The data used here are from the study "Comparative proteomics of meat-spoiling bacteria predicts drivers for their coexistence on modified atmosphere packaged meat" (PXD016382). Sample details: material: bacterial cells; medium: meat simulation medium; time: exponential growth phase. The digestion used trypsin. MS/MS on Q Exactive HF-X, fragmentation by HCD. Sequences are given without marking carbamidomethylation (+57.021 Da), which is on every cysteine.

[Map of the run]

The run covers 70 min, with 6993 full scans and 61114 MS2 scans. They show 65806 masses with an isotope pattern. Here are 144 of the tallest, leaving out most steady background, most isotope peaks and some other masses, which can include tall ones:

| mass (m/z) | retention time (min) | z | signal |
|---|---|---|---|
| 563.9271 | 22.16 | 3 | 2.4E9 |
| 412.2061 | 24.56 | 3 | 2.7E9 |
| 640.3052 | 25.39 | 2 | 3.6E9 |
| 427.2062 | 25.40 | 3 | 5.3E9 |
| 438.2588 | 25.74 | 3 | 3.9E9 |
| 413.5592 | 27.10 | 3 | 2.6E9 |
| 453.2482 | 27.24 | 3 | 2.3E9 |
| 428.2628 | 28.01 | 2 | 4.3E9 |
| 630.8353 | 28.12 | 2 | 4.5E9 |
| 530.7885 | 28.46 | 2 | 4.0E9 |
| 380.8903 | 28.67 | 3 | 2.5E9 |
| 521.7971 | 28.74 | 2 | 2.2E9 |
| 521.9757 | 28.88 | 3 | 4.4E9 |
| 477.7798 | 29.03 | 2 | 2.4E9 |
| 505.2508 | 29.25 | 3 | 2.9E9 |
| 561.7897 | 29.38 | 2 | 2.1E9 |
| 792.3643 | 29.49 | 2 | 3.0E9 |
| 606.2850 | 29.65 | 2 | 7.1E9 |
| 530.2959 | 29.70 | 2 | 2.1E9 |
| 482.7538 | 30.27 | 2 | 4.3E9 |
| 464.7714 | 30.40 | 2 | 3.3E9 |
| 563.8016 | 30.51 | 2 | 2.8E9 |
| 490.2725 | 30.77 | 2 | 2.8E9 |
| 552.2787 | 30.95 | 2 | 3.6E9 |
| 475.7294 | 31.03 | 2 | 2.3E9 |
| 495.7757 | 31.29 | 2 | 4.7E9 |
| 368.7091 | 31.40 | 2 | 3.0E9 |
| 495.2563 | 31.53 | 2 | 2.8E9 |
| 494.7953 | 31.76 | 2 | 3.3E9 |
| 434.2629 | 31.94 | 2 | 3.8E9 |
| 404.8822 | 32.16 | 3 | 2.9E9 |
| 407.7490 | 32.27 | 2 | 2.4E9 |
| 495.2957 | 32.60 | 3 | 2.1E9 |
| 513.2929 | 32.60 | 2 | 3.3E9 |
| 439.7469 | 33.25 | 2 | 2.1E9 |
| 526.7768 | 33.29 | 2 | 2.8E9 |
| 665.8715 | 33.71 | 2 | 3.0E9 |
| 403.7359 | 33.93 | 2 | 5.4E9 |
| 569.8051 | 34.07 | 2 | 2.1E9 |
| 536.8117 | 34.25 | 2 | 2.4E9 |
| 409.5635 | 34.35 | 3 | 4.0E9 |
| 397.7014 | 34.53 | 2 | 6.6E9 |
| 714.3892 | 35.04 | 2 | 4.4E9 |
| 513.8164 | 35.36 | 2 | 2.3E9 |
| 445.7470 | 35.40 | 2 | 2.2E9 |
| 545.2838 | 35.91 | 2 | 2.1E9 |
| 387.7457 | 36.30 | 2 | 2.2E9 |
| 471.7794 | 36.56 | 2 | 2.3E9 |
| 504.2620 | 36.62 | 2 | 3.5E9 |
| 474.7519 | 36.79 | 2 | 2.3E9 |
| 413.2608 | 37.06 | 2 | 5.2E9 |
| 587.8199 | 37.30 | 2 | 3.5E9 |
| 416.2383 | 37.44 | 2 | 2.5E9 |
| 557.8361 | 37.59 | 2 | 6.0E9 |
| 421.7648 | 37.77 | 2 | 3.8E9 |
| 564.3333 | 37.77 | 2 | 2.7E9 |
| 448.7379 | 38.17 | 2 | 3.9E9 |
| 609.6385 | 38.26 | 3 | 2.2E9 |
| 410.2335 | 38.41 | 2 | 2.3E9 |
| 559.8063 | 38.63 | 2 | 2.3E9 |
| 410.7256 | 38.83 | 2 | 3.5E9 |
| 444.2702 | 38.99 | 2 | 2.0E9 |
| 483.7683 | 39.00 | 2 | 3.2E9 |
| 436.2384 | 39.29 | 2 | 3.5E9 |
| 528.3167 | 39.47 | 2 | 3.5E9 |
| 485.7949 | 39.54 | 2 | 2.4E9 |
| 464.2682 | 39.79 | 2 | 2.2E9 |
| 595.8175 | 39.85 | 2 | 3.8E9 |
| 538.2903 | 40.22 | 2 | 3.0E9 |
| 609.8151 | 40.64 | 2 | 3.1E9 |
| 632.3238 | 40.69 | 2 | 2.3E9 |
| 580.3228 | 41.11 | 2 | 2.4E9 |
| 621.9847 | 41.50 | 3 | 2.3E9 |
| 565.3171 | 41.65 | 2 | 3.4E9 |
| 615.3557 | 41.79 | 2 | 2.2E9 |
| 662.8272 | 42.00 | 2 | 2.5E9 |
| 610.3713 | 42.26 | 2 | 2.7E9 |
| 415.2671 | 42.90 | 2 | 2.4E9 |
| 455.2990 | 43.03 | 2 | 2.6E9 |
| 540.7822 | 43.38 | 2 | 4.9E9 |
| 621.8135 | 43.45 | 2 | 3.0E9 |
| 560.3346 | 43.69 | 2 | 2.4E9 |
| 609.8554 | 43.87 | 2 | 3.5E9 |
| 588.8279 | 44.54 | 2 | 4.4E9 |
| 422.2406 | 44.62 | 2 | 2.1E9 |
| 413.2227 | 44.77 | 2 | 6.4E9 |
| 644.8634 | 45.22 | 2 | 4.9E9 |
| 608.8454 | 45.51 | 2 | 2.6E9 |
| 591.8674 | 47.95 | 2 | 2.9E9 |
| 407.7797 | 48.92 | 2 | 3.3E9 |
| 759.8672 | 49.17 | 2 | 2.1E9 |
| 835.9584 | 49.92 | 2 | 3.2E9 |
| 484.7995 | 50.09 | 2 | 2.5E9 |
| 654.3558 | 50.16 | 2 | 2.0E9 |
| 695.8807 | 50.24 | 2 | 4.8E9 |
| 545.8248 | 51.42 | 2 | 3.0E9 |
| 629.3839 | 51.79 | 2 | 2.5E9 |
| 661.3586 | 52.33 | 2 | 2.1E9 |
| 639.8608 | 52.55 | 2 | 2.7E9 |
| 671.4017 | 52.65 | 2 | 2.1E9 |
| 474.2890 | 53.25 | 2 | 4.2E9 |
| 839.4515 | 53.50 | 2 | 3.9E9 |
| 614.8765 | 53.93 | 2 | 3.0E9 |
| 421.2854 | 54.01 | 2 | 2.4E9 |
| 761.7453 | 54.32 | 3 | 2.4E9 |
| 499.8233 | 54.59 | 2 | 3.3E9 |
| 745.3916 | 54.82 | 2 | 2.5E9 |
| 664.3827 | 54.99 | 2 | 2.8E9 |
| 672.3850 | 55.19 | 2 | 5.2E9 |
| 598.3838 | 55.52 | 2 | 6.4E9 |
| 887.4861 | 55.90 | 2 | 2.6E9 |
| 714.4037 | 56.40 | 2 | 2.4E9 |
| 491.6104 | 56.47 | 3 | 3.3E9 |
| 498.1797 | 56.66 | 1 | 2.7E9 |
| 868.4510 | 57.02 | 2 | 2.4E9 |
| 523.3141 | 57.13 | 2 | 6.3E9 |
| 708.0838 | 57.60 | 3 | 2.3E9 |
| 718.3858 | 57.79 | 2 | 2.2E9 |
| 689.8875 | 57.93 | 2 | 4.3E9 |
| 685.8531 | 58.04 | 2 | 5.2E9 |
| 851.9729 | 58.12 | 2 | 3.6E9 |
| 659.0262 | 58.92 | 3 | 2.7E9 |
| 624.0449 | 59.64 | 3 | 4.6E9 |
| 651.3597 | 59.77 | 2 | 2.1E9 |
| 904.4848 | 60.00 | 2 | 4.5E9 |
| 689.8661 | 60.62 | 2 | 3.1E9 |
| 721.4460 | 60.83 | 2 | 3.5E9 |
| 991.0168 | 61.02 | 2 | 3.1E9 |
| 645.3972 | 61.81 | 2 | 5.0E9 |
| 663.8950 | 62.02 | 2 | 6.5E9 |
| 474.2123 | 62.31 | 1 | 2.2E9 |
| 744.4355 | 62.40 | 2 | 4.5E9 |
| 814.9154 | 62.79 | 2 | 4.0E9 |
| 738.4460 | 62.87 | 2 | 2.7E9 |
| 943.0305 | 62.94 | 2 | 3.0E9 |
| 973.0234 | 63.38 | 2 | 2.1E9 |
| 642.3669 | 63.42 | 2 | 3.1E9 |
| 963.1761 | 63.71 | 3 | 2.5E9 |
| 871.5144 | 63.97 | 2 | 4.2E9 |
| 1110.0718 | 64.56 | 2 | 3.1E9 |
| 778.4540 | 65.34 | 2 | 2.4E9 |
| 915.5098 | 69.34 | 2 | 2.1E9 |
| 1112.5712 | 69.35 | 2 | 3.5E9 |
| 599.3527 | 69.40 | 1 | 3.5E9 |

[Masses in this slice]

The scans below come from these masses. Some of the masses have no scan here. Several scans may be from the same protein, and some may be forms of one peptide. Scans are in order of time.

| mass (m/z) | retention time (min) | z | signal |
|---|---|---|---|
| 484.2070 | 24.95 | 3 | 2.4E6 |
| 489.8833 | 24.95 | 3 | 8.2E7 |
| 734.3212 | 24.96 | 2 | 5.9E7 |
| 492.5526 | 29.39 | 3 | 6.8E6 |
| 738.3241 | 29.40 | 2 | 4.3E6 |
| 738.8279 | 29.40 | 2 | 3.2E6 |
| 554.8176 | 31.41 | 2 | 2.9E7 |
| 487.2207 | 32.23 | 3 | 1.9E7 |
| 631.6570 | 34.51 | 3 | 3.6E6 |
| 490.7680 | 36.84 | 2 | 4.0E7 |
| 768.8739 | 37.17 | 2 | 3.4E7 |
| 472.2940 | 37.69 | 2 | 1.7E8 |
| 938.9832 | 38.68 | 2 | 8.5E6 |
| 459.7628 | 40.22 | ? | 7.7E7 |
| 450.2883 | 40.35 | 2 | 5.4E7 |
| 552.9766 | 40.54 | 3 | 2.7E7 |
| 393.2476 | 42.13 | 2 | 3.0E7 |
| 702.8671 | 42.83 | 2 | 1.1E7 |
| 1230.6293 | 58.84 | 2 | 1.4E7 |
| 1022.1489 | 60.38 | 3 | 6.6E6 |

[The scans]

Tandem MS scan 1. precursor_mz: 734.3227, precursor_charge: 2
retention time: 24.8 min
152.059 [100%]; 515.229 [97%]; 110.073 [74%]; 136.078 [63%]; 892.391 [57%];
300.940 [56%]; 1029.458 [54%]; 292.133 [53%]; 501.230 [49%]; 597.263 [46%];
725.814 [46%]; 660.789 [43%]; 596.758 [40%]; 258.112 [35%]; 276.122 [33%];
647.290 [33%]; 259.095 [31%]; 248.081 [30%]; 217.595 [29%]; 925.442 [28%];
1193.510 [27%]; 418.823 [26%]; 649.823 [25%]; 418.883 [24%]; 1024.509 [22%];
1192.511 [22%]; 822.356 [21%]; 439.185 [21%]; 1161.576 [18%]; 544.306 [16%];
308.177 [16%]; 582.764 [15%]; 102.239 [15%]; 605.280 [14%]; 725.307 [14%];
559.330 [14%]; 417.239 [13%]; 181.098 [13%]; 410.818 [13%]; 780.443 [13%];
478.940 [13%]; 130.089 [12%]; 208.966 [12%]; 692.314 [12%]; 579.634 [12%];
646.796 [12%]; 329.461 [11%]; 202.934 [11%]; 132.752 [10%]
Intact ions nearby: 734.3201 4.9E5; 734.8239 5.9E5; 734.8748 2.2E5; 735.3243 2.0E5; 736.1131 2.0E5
Plausible peptides:
#1 YRDQEEAHYQE, probability 0.99
Protein: Hydrolase (CKN69_01575, A0A7Z8D334)
Ion assignments: 110.073 is imm(H); 136.078 is imm(Y); 258.112 is y2-H2O; 259.095 is y2-NH3; 276.122 is y2; 292.133 is int. YQ; 439.185 is y3; 515.229 is b8++; 596.758 is b9++; 597.263 is b9++ 13C; 647.290 is y5; 660.789 is b10++; 692.314 is b5; 725.307 is p-H2O++; 725.814 is p-NH3++; 892.391 is b7; 1029.458 is b8; 1192.511 is b9; 1193.510 is b9 13C

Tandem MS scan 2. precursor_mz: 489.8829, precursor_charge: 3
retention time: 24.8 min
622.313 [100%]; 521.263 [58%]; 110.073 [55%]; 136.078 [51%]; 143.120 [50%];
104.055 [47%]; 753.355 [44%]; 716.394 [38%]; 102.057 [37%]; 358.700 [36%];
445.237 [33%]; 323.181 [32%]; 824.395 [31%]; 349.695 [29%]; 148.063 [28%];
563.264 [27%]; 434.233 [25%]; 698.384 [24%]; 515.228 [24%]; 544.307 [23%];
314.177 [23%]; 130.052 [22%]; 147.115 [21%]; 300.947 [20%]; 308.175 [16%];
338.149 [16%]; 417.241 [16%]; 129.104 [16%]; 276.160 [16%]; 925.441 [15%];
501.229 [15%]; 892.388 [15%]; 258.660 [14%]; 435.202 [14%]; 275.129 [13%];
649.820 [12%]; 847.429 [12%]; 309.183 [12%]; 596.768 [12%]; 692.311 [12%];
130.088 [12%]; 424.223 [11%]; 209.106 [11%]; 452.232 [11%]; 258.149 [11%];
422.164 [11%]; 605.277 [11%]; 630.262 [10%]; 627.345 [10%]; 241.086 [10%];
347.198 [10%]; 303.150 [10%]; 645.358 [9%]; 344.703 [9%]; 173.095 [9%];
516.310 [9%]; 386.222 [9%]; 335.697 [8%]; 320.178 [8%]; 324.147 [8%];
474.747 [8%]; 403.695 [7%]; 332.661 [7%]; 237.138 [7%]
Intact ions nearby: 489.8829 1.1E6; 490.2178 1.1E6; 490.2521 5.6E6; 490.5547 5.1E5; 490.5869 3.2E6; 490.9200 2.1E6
Same neutral mass as scan 1, in a different charge state and at about the same time. Shared peaks include that scan's b5, b7, b8++ and b9++.
Plausible peptides:
#1 YRDQEEAHYQE, probability 0.99
Protein: Hydrolase (CKN69_01575, A0A7Z8D334)
Ion assignments: 102.057 is imm(E); 110.073 is imm(H); 130.052 is y1-H2O; 136.078 is imm(Y); 148.063 is y1; 303.150 is b2-NH3; 320.178 is b2; 324.147 is y5++; 338.149 is b5-NH3++; 422.164 is y3-NH3; 435.202 is b3; 515.228 is b8++; 563.264 is b4; 596.768 is b9++; 630.262 is y5-NH3; 692.311 is b5; 892.388 is b7

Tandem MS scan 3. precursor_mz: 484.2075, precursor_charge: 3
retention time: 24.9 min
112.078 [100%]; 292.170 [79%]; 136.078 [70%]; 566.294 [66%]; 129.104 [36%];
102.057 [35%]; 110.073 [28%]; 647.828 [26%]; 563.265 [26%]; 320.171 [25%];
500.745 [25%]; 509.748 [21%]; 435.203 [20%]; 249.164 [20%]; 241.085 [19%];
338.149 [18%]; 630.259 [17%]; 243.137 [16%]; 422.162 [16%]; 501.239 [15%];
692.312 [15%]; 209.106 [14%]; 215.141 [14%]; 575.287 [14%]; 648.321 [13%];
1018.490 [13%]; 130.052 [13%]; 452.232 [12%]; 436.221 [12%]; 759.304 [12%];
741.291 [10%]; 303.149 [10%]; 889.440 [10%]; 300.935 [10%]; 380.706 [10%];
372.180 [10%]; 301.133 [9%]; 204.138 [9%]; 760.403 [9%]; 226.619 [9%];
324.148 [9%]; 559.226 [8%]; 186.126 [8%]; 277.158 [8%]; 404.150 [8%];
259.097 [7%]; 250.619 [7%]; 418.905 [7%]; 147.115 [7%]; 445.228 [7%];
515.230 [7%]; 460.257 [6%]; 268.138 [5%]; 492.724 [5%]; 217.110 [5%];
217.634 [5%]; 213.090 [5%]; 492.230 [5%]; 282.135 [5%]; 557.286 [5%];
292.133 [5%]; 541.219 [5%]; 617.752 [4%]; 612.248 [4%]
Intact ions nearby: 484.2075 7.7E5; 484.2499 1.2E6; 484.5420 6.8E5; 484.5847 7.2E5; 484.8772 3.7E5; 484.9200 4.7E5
Relative to scan 2, this peptide measures about 17.03 Da lighter. Recurring here: that scan's b3, b4, b5 and b8++.
Plausible peptides:
#1 YRDQEEAHYQ[Ammonia-loss]E, probability 0.70
Protein: Hydrolase (CKN69_01575, A0A7Z8D334), if the peptide is right
Ion assignments: 102.057 is imm(E); 110.073 is imm(H); 130.052 is y1-H2O; 136.078 is imm(Y); 241.085 is y2-H2O; 259.097 is y2; 282.135 is b4++; 303.149 is b2-NH3; 338.149 is b5-NH3++; 404.150 is y3-H2O; 422.162 is y3; 435.203 is b3; 515.230 is b8++; 559.226 is y4; 563.265 is b4; 612.248 is y5-H2O; 630.259 is y5; 692.312 is b5; 741.291 is y6-H2O; 759.304 is y6

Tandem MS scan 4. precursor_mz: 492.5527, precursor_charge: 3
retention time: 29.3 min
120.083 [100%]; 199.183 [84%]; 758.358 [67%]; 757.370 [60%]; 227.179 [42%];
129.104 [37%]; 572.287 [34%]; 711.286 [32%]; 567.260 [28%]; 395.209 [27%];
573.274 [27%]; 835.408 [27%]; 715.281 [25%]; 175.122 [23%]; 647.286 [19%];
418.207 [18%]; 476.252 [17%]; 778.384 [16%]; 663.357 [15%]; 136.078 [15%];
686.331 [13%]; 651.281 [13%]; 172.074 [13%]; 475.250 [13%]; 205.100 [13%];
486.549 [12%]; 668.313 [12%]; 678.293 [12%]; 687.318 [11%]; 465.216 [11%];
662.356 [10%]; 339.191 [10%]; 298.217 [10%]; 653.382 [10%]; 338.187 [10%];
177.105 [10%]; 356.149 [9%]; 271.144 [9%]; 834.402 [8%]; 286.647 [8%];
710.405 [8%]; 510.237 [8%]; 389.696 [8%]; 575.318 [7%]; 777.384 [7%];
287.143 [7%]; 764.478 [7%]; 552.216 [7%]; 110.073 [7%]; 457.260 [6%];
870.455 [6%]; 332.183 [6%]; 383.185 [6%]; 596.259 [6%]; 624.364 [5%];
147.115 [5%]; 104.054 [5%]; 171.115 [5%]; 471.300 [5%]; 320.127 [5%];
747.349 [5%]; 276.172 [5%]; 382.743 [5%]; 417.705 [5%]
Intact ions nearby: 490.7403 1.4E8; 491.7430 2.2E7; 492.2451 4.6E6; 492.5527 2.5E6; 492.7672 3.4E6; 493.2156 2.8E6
Plausible peptides:
#1 M[Oxidation]RYEDPTGDYGR, probability 0.99
Protein: Polyisoprenyl-teichoic acid--peptidoglycan teichoic acid transferase TagU (tagU, A0A7Z8D0E8)
Ion assignments: 104.054 is imm(M); 136.078 is imm(Y); 175.122 is y1; 356.149 is b5++; 383.185 is y7++; 395.209 is y3; 486.549 is p-H2O+++; 510.237 is y4; 567.260 is y5; 596.259 is b4; 647.286 is b5-CH4SO; 651.281 is y6-NH3; 668.313 is y6; 711.286 is b5; 747.349 is y7-H2O
Likely interfering peptide: IIANPEGNR, charge 2, m/z 492.27; its peaks: 227.179 is b2; 298.217 is b3; 572.287 is y5; 686.331 is y6; 757.370 is y7; 870.455 is y8

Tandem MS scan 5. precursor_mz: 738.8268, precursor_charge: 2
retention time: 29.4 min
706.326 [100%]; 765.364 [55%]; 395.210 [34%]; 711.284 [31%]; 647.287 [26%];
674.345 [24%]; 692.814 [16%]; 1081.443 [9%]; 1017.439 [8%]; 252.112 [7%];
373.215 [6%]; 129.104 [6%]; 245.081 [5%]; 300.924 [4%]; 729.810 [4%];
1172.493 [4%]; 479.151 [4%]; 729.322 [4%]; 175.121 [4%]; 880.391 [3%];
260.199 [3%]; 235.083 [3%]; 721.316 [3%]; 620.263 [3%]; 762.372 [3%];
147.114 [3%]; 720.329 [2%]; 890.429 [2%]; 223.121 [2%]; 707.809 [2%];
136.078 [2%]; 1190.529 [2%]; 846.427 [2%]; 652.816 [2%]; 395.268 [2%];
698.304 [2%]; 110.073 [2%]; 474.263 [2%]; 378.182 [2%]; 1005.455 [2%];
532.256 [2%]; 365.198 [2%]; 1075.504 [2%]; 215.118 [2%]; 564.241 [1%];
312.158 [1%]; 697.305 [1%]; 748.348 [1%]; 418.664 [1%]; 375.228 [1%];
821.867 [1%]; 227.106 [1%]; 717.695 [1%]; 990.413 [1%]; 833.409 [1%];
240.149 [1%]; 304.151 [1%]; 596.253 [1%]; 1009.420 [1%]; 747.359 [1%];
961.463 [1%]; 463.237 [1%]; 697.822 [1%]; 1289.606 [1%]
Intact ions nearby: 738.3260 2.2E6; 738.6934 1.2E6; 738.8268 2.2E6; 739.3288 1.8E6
Plausible peptides:
#1 M[Oxidation]RYEDPTGDYGR as its M+1 isotope, probability 0.99
Protein: Polyisoprenyl-teichoic acid--peptidoglycan teichoic acid transferase TagU (tagU, A0A7Z8D0E8)
Ion assignments: 136.078 is imm(Y); 175.121 is y1; 215.118 is y2-NH3; 240.149 is b2-CH4SO; 304.151 is b2; 378.182 is y3-NH3; 395.210 is y3; 532.256 is b4-CH4SO; 596.253 is b4; 647.287 is b5-CH4SO; 706.326 is p-CH4SO++; 711.284 is b5; 729.322 is p-H2O++; 729.810 is p-NH3++; 747.359 is y7-H2O; 748.348 is y7-NH3; 765.364 is y7; 880.391 is y8; 1009.420 is y9; 1017.439 is b9-CH4SO; 1081.443 is b9; 1172.493 is y10

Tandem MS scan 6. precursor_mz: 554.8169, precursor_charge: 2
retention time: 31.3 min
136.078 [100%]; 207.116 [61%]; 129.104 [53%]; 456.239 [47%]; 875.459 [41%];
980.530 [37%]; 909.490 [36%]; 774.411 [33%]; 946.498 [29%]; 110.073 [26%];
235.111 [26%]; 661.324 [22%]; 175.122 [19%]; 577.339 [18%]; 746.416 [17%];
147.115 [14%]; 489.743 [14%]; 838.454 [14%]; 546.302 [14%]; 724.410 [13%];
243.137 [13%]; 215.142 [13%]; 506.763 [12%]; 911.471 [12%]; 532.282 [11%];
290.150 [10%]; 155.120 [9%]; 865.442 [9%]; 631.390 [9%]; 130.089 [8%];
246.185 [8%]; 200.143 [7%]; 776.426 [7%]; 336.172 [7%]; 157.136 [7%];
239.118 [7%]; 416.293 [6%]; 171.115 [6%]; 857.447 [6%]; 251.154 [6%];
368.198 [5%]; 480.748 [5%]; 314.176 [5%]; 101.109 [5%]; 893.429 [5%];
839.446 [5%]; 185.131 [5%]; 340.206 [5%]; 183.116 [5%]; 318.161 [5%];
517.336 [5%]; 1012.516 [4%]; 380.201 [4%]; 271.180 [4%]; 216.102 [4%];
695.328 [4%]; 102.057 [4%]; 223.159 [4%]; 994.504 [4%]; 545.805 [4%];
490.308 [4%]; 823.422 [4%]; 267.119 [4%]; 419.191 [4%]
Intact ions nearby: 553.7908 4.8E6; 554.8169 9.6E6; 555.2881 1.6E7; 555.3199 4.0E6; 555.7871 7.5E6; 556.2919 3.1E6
Plausible peptides:
#1 KAANFSTLTR, probability 0.99
Protein: Polyisoprenyl-teichoic acid--peptidoglycan teichoic acid transferase TagU (tagU, A0A7Z8D0E8)
Ion assignments: 101.109 is a1; 175.122 is y1; 183.116 is b2-NH3; 200.143 is b2; 271.180 is b3; 368.198 is b4-NH3; 490.308 is y4; 546.302 is p-NH3++; 577.339 is y5; 724.410 is y6; 838.454 is y7; 909.490 is y8; 980.530 is y9

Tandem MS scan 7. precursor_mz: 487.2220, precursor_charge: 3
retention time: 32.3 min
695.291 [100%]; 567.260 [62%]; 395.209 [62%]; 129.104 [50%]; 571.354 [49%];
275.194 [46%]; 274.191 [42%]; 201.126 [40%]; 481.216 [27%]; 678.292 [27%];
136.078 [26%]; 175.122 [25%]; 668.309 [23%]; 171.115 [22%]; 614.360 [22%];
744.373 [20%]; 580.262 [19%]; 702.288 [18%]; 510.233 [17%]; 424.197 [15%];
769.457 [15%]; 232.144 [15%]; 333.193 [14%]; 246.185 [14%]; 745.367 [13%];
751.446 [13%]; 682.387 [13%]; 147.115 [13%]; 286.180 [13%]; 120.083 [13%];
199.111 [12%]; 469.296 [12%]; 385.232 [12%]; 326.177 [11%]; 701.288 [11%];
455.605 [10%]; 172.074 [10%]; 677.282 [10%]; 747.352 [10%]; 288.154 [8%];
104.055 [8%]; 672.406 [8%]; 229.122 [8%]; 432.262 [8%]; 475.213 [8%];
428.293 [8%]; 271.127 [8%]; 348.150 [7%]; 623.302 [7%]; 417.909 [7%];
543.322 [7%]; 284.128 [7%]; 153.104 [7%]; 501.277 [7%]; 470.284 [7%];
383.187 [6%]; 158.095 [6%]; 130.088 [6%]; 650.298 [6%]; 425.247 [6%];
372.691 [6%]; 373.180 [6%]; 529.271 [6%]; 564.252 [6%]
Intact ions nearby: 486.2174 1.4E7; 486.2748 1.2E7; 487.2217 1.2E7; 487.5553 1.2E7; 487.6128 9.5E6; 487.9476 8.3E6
Compared with scan 4, this peptide measures about 15.99 Da lighter. The peaks in common include scan 4's y1, y3, y4, y5, y6 and y7++. Moved by the same mass, divided by the ion's charge: that scan's b4 to 580.262, b5 to 695.291, b5++ to 348.150.
Plausible peptides:
#1 MRYEDPTGDYGR, probability 0.99
Protein: Polyisoprenyl-teichoic acid--peptidoglycan teichoic acid transferase TagU (tagU, A0A7Z8D0E8)
Ion assignments: 104.055 is imm(M); 136.078 is imm(Y); 158.095 is y1-NH3; 171.115 is int. PT-CO; 175.122 is y1; 199.111 is int. PT; 232.144 is y2; 271.127 is b2-NH3; 288.154 is b2; 348.150 is b5++; 383.187 is y7++; 395.209 is y3; 481.216 is p-H2O+++; 510.233 is y4; 564.252 is int. RYED; 567.260 is y5; 580.262 is b4; 650.298 is y6-H2O; 668.309 is y6; 677.282 is b5-H2O; 695.291 is b5; 747.352 is y7-H2O

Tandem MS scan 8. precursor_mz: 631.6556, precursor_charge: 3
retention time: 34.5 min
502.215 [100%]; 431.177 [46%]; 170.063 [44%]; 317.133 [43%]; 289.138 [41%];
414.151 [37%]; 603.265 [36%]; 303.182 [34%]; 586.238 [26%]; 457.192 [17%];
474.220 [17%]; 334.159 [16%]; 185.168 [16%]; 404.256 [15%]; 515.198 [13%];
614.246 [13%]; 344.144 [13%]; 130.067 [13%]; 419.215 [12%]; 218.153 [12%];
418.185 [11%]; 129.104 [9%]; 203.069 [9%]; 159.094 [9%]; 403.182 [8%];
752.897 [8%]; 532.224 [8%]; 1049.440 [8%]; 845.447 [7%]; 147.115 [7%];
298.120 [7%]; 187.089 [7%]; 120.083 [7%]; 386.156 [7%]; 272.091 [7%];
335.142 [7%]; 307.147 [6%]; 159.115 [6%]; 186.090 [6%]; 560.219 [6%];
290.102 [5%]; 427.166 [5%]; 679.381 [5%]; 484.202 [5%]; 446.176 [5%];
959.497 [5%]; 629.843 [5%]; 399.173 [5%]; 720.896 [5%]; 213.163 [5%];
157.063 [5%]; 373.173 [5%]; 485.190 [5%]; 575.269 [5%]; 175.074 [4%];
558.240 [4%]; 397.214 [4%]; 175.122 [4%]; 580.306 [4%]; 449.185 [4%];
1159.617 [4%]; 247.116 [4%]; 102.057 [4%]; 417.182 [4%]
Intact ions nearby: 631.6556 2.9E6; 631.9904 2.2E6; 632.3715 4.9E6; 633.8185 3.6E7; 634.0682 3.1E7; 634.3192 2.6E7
Plausible peptides:
#1 SDSVM[Oxidation]VVTVNPEKNETK, probability 0.90
Protein: Polyisoprenyl-teichoic acid--peptidoglycan teichoic acid transferase TagU (tagU, A0A7Z8D0E8)
Ion assignments: 102.057 is imm(E); 129.104 is y1-H2O; 147.115 is y1; 175.074 is a2; 203.069 is b2; 272.091 is b3-H2O; 290.102 is b3; 474.220 is y4-NH3; 580.306 is y10++; 629.843 is y11++; 679.381 is y12++; 720.896 is y13-CH4SO++; 752.897 is y13++; 845.447 is y7; 959.497 is y8; 1159.617 is y10

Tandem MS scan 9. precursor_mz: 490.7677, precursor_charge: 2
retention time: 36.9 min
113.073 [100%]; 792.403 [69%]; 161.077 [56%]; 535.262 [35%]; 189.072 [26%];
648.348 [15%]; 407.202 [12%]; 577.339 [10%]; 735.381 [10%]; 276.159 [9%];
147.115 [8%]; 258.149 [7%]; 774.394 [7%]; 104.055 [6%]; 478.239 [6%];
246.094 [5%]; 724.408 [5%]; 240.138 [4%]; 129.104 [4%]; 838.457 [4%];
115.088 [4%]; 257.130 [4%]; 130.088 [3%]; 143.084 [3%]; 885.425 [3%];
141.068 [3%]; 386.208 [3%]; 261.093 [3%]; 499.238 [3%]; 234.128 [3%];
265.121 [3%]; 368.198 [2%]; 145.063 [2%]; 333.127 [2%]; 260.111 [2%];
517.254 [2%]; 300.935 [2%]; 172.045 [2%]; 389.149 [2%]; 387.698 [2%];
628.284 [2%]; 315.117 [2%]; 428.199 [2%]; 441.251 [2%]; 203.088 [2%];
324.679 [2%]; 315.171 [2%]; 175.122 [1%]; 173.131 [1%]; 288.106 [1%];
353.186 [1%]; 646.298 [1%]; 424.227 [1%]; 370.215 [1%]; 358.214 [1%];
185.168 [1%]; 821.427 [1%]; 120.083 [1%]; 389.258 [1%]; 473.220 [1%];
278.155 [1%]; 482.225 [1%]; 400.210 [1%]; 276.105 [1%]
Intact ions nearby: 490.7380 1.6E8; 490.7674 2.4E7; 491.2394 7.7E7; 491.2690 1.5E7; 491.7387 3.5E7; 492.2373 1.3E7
Relative to scan 6, this peptide measures about 128.10 Da lighter. Recurring here: that scan's y1, y5, y6 and y7. Shifted by that mass: scan 6's b3 to 143.084 (b2 here).
Plausible peptides:
#1 AANFSTLTR, probability 0.80
Protein: Polyisoprenyl-teichoic acid--peptidoglycan teichoic acid transferase TagU (tagU, A0A7Z8D0E8), if the peptide is right
Ion assignments: 115.088 is a2; 120.083 is imm(F); 143.084 is b2; 175.122 is y1; 257.130 is b3; 389.258 is y3; 473.220 is b5-H2O; 577.339 is y5; 724.408 is y6; 821.427 is y7-NH3; 838.457 is y7

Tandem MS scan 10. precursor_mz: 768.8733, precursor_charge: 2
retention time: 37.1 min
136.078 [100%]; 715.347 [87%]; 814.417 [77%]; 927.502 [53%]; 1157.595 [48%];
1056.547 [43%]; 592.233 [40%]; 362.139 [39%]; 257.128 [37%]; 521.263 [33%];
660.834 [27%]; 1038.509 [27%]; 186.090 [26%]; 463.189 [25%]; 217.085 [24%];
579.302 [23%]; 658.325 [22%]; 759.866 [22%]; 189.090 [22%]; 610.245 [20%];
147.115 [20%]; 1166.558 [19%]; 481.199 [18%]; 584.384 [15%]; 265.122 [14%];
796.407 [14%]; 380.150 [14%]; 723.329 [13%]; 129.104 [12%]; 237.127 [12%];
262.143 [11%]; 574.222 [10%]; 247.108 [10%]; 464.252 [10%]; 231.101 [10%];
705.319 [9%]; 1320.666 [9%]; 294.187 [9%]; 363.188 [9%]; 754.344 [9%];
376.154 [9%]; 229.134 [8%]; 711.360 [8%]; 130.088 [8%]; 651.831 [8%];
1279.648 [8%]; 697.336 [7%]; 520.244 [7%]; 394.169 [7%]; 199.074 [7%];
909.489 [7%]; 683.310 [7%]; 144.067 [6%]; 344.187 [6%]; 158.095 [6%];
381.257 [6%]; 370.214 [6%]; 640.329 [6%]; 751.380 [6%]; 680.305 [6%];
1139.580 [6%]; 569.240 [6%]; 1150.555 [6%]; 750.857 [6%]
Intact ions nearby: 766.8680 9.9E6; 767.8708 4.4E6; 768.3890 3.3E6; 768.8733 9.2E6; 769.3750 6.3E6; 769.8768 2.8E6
Plausible peptides:
#1 DTYTEIVGHGTTDK, probability 0.99
Protein: Polyisoprenyl-teichoic acid--peptidoglycan teichoic acid transferase TagU (tagU, A0A7Z8D0E8)
Ion assignments: 129.104 is y1-H2O; 130.088 is y1-NH3; 136.078 is imm(Y); 147.115 is y1; 189.090 is a2; 199.074 is b2-H2O; 217.085 is b2; 231.101 is int. TE; 237.127 is int. TY-CO; 262.143 is y2; 265.122 is int. TY; 344.187 is int. TEI; 362.139 is b3-H2O; 363.188 is y3; 376.154 is int. YTE-H2O; 380.150 is b3; 394.169 is int. YTE; 463.189 is b4-H2O; 464.252 is y9++; 481.199 is b4; 521.263 is y5; 579.302 is y11++; 592.233 is b5-H2O; 610.245 is b5; 651.831 is y12-H2O++; 658.325 is y6; 660.834 is y12++; 697.336 is y7-H2O; 705.319 is b6-H2O; 711.360 is y13++; 715.347 is y7; 723.329 is b6; 759.866 is p-H2O++; 796.407 is y8-H2O; 814.417 is y8; 909.489 is y9-H2O; 927.502 is y9; 1056.547 is y10; 1139.580 is y11-H2O; 1157.595 is y11; 1320.666 is y12
Likely interfering peptide: NAAIQGNLAYSEER, charge 2, m/z 768.39; its peaks: 186.090 is b2; 257.128 is b3; 370.214 is b4; 520.244 is y4; 683.310 is y5; 754.344 is y6; 1166.558 is y10; 1279.648 is y11

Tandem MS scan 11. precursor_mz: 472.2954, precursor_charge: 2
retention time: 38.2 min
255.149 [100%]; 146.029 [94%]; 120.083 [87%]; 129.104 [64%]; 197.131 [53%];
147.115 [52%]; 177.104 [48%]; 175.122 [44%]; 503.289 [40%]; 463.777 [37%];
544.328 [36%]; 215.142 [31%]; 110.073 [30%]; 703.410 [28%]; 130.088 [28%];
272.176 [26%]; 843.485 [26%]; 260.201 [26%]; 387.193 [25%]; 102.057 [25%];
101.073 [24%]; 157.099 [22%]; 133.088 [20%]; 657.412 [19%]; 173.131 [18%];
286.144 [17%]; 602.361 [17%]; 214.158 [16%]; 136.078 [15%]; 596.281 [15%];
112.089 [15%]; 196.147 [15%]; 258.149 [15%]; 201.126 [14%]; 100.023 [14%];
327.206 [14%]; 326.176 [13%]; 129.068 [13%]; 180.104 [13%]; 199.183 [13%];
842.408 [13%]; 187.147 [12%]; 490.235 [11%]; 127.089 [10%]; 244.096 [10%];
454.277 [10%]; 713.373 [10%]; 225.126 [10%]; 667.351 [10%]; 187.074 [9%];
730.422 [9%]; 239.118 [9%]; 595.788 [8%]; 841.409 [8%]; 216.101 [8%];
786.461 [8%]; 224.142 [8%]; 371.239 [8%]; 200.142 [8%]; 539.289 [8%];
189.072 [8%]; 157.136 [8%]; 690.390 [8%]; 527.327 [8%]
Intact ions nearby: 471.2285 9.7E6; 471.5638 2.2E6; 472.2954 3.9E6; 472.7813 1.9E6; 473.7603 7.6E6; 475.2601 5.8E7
Plausible peptides: unassigned

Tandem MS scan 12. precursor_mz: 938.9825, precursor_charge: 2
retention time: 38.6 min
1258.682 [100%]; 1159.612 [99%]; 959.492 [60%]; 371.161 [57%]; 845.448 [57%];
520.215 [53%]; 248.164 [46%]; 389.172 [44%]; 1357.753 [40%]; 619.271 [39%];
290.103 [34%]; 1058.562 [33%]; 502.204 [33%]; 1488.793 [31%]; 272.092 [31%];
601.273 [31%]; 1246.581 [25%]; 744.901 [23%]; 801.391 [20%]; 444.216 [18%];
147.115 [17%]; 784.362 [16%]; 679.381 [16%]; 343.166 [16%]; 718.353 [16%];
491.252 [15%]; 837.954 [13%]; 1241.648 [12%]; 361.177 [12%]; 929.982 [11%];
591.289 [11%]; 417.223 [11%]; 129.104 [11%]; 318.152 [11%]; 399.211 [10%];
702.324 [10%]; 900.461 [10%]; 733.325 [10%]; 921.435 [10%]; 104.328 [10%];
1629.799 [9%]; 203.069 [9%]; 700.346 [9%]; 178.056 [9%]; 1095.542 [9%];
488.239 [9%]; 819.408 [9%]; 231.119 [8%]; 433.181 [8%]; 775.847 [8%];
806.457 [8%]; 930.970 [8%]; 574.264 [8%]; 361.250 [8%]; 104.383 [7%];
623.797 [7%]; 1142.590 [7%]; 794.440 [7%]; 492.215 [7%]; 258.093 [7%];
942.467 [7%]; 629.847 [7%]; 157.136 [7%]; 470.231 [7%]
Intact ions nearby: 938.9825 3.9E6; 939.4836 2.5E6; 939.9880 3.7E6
Relative to scan 8, the neutral mass is about 15.99 Da lighter. Shared peaks include that scan's b2, b3, y1, y7, y8, y10, y11++ and y12++. Shifted by that mass, divided by the ion's charge: that scan's y13++ to 744.901.
Plausible peptides:
#1 SDSVMVVTVNPEKNETK, probability 0.99
Protein: Polyisoprenyl-teichoic acid--peptidoglycan teichoic acid transferase TagU (tagU, A0A7Z8D0E8)
Ion assignments: 129.104 is y1-H2O; 147.115 is y1; 203.069 is b2; 231.119 is int. VM; 248.164 is y2; 272.092 is b3-H2O; 290.103 is b3; 318.152 is int. SVM; 361.177 is a4; 371.161 is b4-H2O; 389.172 is b4; 417.223 is int. SVMV; 433.181 is int. DSVM; 491.252 is y4; 502.204 is b5-H2O; 520.215 is b5; 601.273 is b6-H2O; 629.847 is y11++; 679.381 is y12++; 700.346 is b7-H2O; 718.353 is b7; 744.901 is y13++; 794.440 is y14++; 801.391 is b8-H2O; 819.408 is b8; 837.954 is y15++; 845.448 is y7; 900.461 is b9-H2O; 929.982 is p-H2O++; 942.467 is y8-NH3; 959.492 is y8; 1058.562 is y9; 1142.590 is y10-NH3; 1159.612 is y10; 1241.648 is y11-NH3; 1258.682 is y11; 1357.753 is y12; 1488.793 is y13; 1629.799 is b15

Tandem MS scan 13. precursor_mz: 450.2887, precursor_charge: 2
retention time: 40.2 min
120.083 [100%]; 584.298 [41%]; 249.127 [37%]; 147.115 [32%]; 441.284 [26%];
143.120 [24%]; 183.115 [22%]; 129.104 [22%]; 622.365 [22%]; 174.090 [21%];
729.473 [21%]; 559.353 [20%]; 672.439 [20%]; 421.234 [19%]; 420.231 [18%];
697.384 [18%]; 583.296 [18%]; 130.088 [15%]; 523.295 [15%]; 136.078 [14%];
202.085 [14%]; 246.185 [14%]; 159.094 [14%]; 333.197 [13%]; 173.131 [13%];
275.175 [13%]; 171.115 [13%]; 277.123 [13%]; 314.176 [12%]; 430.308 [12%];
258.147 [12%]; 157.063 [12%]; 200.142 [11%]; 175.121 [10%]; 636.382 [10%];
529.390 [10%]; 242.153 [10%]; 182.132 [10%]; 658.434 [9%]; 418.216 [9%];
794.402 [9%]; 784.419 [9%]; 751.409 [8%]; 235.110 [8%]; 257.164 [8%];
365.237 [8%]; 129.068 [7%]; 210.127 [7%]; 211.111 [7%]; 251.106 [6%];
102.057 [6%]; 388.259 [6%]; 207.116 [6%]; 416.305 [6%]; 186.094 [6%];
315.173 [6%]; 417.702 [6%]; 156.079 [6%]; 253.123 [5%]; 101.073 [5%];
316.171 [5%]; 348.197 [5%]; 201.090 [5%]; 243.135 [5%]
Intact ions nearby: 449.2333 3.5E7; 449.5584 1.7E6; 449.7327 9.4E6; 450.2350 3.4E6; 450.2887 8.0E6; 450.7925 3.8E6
Plausible peptides:
#1 QVIEAIVK, probability 0.99
Protein: Polyisoprenyl-teichoic acid--peptidoglycan teichoic acid transferase TagU (tagU, A0A7Z8D0E8)
Ion assignments: 101.073 is a1; 102.057 is imm(E); 129.104 is y1-H2O; 130.088 is y1-NH3; 147.115 is y1; 200.142 is a2; 210.127 is b2-H2O; 211.111 is b2-NH3; 246.185 is y2; 314.176 is int. IEA; 430.308 is y4; 441.284 is p-H2O++; 523.295 is b5-H2O; 559.353 is y5; 636.382 is b6-H2O; 672.439 is y6

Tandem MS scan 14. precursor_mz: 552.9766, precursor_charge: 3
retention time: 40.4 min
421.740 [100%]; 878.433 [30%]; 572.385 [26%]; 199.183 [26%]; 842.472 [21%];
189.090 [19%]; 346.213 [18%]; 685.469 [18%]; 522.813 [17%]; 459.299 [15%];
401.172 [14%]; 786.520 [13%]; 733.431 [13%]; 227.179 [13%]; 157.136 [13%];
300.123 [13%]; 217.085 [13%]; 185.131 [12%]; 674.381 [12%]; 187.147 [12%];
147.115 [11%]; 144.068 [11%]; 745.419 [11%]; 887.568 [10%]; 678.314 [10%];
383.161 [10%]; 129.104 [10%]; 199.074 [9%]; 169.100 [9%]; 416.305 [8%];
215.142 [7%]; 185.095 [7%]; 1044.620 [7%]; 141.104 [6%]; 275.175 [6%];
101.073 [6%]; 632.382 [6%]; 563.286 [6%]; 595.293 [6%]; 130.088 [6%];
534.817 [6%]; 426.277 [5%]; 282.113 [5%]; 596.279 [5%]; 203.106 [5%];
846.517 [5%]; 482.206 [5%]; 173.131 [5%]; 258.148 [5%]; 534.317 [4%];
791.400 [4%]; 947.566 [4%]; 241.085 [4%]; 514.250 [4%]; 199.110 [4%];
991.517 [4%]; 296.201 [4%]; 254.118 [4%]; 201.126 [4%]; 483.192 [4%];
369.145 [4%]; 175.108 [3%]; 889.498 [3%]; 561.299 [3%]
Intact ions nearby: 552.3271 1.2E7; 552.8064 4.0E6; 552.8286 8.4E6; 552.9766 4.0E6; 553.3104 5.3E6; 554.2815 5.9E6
Plausible peptides:
#1 QEQNIPTITTDLRK, probability 0.99
Protein: Hydrolase (CKN69_01575, A0A7Z8D334)
Ion assignments: 101.073 is a1; 129.104 is y1-H2O; 130.088 is y1-NH3; 147.115 is y1; 241.085 is b2-NH3; 369.145 is b3-NH3; 416.305 is y3; 482.206 is b4-H2O; 483.192 is b4-NH3; 522.813 is y9++; 595.293 is b5-H2O; 596.279 is b5-NH3; 632.382 is y5; 733.431 is y6; 846.517 is y7; 947.566 is y8; 1044.620 is y9
Likely interfering peptide: ILSIDTETGR, charge 2, m/z 552.81; its peaks: 227.179 is b2; 563.286 is y5; 678.314 is y6; 791.400 is y7; 878.433 is y8; 991.517 is y9

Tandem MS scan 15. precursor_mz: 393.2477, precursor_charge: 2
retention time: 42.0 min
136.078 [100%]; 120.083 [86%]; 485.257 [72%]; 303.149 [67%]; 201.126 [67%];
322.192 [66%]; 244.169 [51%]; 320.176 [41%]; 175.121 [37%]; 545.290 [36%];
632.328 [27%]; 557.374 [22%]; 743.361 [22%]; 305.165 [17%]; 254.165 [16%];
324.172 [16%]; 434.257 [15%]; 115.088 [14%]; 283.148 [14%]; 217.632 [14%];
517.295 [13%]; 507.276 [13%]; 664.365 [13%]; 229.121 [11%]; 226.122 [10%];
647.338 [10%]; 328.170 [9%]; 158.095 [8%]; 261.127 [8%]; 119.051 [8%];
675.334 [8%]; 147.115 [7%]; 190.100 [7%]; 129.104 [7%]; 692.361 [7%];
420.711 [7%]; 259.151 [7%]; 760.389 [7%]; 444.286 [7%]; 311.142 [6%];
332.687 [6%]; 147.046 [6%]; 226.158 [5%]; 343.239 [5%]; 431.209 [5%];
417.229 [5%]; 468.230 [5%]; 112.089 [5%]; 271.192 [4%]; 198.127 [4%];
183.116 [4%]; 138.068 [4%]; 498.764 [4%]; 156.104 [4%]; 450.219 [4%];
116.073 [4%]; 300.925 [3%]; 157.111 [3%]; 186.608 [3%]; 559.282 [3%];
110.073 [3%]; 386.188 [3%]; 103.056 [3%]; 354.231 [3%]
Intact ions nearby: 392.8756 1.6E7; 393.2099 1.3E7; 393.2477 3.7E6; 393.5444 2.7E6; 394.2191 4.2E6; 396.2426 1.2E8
Plausible peptides:
#1 DIITVPK, probability 0.75
Protein: Hydrolase (CKN69_01575, A0A7Z8D334), if the peptide is right
Ion assignments: 129.104 is y1-H2O; 147.115 is y1; 201.126 is a2; 226.158 is y2-H2O; 229.121 is b2; 244.169 is y2; 343.239 is y3; 444.286 is y4; 557.374 is y5

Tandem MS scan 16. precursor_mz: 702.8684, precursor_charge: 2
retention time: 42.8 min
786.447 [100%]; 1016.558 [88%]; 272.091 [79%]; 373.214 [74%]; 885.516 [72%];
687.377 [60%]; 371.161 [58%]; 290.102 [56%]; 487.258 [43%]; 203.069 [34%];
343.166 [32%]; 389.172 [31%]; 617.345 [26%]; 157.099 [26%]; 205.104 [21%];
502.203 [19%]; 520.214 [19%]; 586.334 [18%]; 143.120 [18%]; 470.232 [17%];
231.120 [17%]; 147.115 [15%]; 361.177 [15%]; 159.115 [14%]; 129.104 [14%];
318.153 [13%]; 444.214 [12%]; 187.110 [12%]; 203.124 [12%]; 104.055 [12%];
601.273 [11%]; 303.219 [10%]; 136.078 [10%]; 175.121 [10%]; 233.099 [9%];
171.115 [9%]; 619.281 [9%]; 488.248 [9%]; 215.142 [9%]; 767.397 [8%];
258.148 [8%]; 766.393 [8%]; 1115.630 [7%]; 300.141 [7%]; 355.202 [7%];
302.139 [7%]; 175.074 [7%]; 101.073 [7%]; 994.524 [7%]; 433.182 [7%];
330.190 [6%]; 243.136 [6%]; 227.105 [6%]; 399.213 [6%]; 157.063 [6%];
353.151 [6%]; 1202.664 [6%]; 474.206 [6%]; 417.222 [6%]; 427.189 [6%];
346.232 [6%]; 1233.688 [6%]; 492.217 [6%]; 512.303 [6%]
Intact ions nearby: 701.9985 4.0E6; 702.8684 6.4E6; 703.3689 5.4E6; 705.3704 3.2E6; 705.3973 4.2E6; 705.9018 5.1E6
Relative to scan 12, the neutral mass is about 472.23 Da lighter. Shared peaks include that scan's b2, b3, b4, b5 and y1. Moved by the same mass: scan 12's y7 to 373.214 (y3 here), y8 to 487.258 (y4 here), y9 to 586.334 (y5 here), y10 to 687.377 (y6 here), y11 to 786.447 (y7 here).
Plausible peptides:
#1 SDSVMVVTVNPEK, probability 0.99
Protein: Polyisoprenyl-teichoic acid--peptidoglycan teichoic acid transferase TagU (tagU, A0A7Z8D0E8)
Ion assignments: 104.055 is imm(M); 129.104 is y1-H2O; 147.115 is y1; 159.115 is int. SV-CO; 175.074 is a2; 187.110 is int. SV; 203.069 is b2; 203.124 is int. VM-CO; 227.105 is int. PE; 231.120 is int. VM; 258.148 is y2-H2O; 272.091 is b3-H2O; 290.102 is b3; 300.141 is int. SVM-H2O; 302.139 is int. DSV; 318.153 is int. SVM; 330.190 is int. VMV; 355.202 is y3-H2O; 361.177 is a4; 371.161 is b4-H2O; 373.214 is y3; 389.172 is b4; 417.222 is int. SVMV; 433.182 is int. DSVM; 470.232 is y4-NH3; 487.258 is y4; 492.217 is a5; 502.203 is b5-H2O; 520.214 is b5; 586.334 is y5; 601.273 is b6-H2O; 619.281 is b6; 687.377 is y6; 786.447 is y7; 885.516 is y8; 1016.558 is y9; 1115.630 is y10; 1202.664 is y11

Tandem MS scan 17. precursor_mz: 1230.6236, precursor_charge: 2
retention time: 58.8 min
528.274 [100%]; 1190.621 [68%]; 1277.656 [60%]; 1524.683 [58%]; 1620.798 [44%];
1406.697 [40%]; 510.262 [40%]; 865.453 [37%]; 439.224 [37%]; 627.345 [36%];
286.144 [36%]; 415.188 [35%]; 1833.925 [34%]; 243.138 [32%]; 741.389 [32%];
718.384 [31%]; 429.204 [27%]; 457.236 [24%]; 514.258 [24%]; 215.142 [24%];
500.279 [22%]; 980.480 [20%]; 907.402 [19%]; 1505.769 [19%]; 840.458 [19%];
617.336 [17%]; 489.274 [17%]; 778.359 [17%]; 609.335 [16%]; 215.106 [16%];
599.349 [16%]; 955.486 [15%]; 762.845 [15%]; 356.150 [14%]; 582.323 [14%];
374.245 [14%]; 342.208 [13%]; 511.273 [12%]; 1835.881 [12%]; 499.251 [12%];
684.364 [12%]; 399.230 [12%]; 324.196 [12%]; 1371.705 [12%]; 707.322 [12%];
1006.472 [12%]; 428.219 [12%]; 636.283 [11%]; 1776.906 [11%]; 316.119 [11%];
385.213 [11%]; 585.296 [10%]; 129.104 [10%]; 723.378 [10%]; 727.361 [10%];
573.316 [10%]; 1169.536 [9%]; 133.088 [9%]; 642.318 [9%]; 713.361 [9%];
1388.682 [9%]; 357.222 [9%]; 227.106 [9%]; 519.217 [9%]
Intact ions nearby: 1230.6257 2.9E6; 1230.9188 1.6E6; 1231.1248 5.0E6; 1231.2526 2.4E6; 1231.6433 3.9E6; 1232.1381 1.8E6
Plausible peptides:
#1 EIVDAVGGVDVESPLDFTQDNIK, probability 0.99
Protein: Polyisoprenyl-teichoic acid--peptidoglycan teichoic acid transferase TagU (tagU, A0A7Z8D0E8)
Ion assignments: 129.104 is y1-H2O; 215.106 is int. VD; 215.142 is a2; 243.138 is b2; 286.144 is int. VDA; 324.196 is b3-H2O; 342.208 is b3; 357.222 is y3-NH3; 374.245 is y3; 385.213 is int. VDAV; 399.230 is int. IVDA; 439.224 is b4-H2O; 457.236 is b4; 489.274 is y4; 500.279 is a5; 510.262 is b5-H2O; 528.274 is b5; 599.349 is a6; 609.335 is b6-H2O; 617.336 is y5; 627.345 is b6; 684.364 is b7; 718.384 is y6; 723.378 is b8-H2O; 741.389 is b8; 840.458 is b9; 865.453 is y7; 955.486 is b10; 980.480 is y8; 1190.621 is y10; 1277.656 is y11; 1388.682 is y12-H2O; 1406.697 is y12; 1505.769 is y13; 1620.798 is y14; 1833.925 is y17

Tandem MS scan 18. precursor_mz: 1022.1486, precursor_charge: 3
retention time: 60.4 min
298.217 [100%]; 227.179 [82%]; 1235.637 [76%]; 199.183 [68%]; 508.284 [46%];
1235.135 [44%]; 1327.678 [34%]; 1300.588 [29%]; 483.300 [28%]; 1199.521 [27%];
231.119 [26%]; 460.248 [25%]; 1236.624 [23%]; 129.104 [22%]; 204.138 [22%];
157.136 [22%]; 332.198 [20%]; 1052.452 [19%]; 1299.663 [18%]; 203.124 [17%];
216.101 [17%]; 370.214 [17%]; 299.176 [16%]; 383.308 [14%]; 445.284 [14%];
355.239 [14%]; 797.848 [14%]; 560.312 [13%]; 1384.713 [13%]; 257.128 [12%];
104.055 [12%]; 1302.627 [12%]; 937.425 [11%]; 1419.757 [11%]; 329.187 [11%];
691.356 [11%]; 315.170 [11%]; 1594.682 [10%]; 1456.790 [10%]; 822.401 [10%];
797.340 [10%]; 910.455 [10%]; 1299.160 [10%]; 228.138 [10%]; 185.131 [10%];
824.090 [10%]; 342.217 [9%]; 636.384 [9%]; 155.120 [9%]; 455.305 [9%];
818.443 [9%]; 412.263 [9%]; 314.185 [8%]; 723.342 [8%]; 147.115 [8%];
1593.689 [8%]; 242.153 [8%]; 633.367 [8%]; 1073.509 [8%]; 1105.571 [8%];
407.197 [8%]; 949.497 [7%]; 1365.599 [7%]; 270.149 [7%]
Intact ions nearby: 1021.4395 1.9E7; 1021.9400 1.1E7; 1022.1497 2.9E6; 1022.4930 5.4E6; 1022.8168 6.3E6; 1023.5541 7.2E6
Plausible peptides:
#1 YKDILNAMGNNMATNLTFDDMMDIQGK, probability 0.99
Protein: Polyisoprenyl-teichoic acid--peptidoglycan teichoic acid transferase TagU (tagU, A0A7Z8D0E8)
Ion assignments: 104.055 is imm(M); 129.104 is y1-H2O; 147.115 is y1; 204.138 is y2; 314.185 is y3-H2O; 315.170 is y3-NH3; 332.198 is y3; 407.197 is b3; 445.284 is y4; 560.312 is y5; 633.367 is b5; 691.356 is y6; 818.443 is b7; 822.401 is y7; 937.425 is y8; 949.497 is b8; 1052.452 is y9; 1199.521 is y10; 1300.588 is y11

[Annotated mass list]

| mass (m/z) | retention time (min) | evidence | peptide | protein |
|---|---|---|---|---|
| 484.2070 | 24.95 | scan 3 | YRDQEEAHYQ[Ammonia-loss]E (uncertain) | Hydrolase (A0A7Z8D334), if the peptide is right |
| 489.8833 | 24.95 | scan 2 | YRDQEEAHYQE | Hydrolase (A0A7Z8D334) |
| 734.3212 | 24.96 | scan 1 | YRDQEEAHYQE | Hydrolase (A0A7Z8D334) |
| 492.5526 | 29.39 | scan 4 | M[Oxidation]RYEDPTGDYGR | tagU |
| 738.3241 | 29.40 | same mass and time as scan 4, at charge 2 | M[Oxidation]RYEDPTGDYGR | tagU |
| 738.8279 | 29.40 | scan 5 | M[Oxidation]RYEDPTGDYGR as its M+1 isotope | tagU |
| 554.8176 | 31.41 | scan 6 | KAANFSTLTR | tagU |
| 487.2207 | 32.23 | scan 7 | MRYEDPTGDYGR | tagU |
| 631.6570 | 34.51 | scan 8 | SDSVM[Oxidation]VVTVNPEKNETK | tagU |
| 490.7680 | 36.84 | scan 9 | AANFSTLTR (uncertain) | tagU, if the peptide is right |
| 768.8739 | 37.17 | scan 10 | DTYTEIVGHGTTDK | tagU |
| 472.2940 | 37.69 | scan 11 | not assigned | - |
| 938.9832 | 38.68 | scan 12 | SDSVMVVTVNPEKNETK | tagU |
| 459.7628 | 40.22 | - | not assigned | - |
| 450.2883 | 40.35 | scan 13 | QVIEAIVK | tagU |
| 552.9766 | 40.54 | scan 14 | QEQNIPTITTDLRK | Hydrolase (A0A7Z8D334) |
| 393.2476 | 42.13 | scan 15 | DIITVPK (uncertain) | Hydrolase (A0A7Z8D334), if the peptide is right |
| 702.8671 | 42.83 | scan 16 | SDSVMVVTVNPEK | tagU |
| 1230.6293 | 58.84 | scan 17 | EIVDAVGGVDVESPLDFTQDNIK | tagU |
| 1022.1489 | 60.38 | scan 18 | YKDILNAMGNNMATNLTFDDMMDIQGK | tagU |

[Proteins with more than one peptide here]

- Scans 1, 2 and 14: 2 peptides of Hydrolase (CKN69_01575, A0A7Z8D334). These scans cover residues 5-18 and 221-231 of its 231 residues. Scans 3 and 15 may belong here too.
- Scans 4, 5, 6, 7, 8, 10, 12, 13, 16, 17 and 18: 8 peptides of Polyisoprenyl-teichoic acid--peptidoglycan teichoic acid transferase TagU (tagU, A0A7Z8D0E8). These scans cover residues 79-95, 102-115, 153-175, 194-205 and 211-255 of its 301 residues. Scan 9 may belong here too.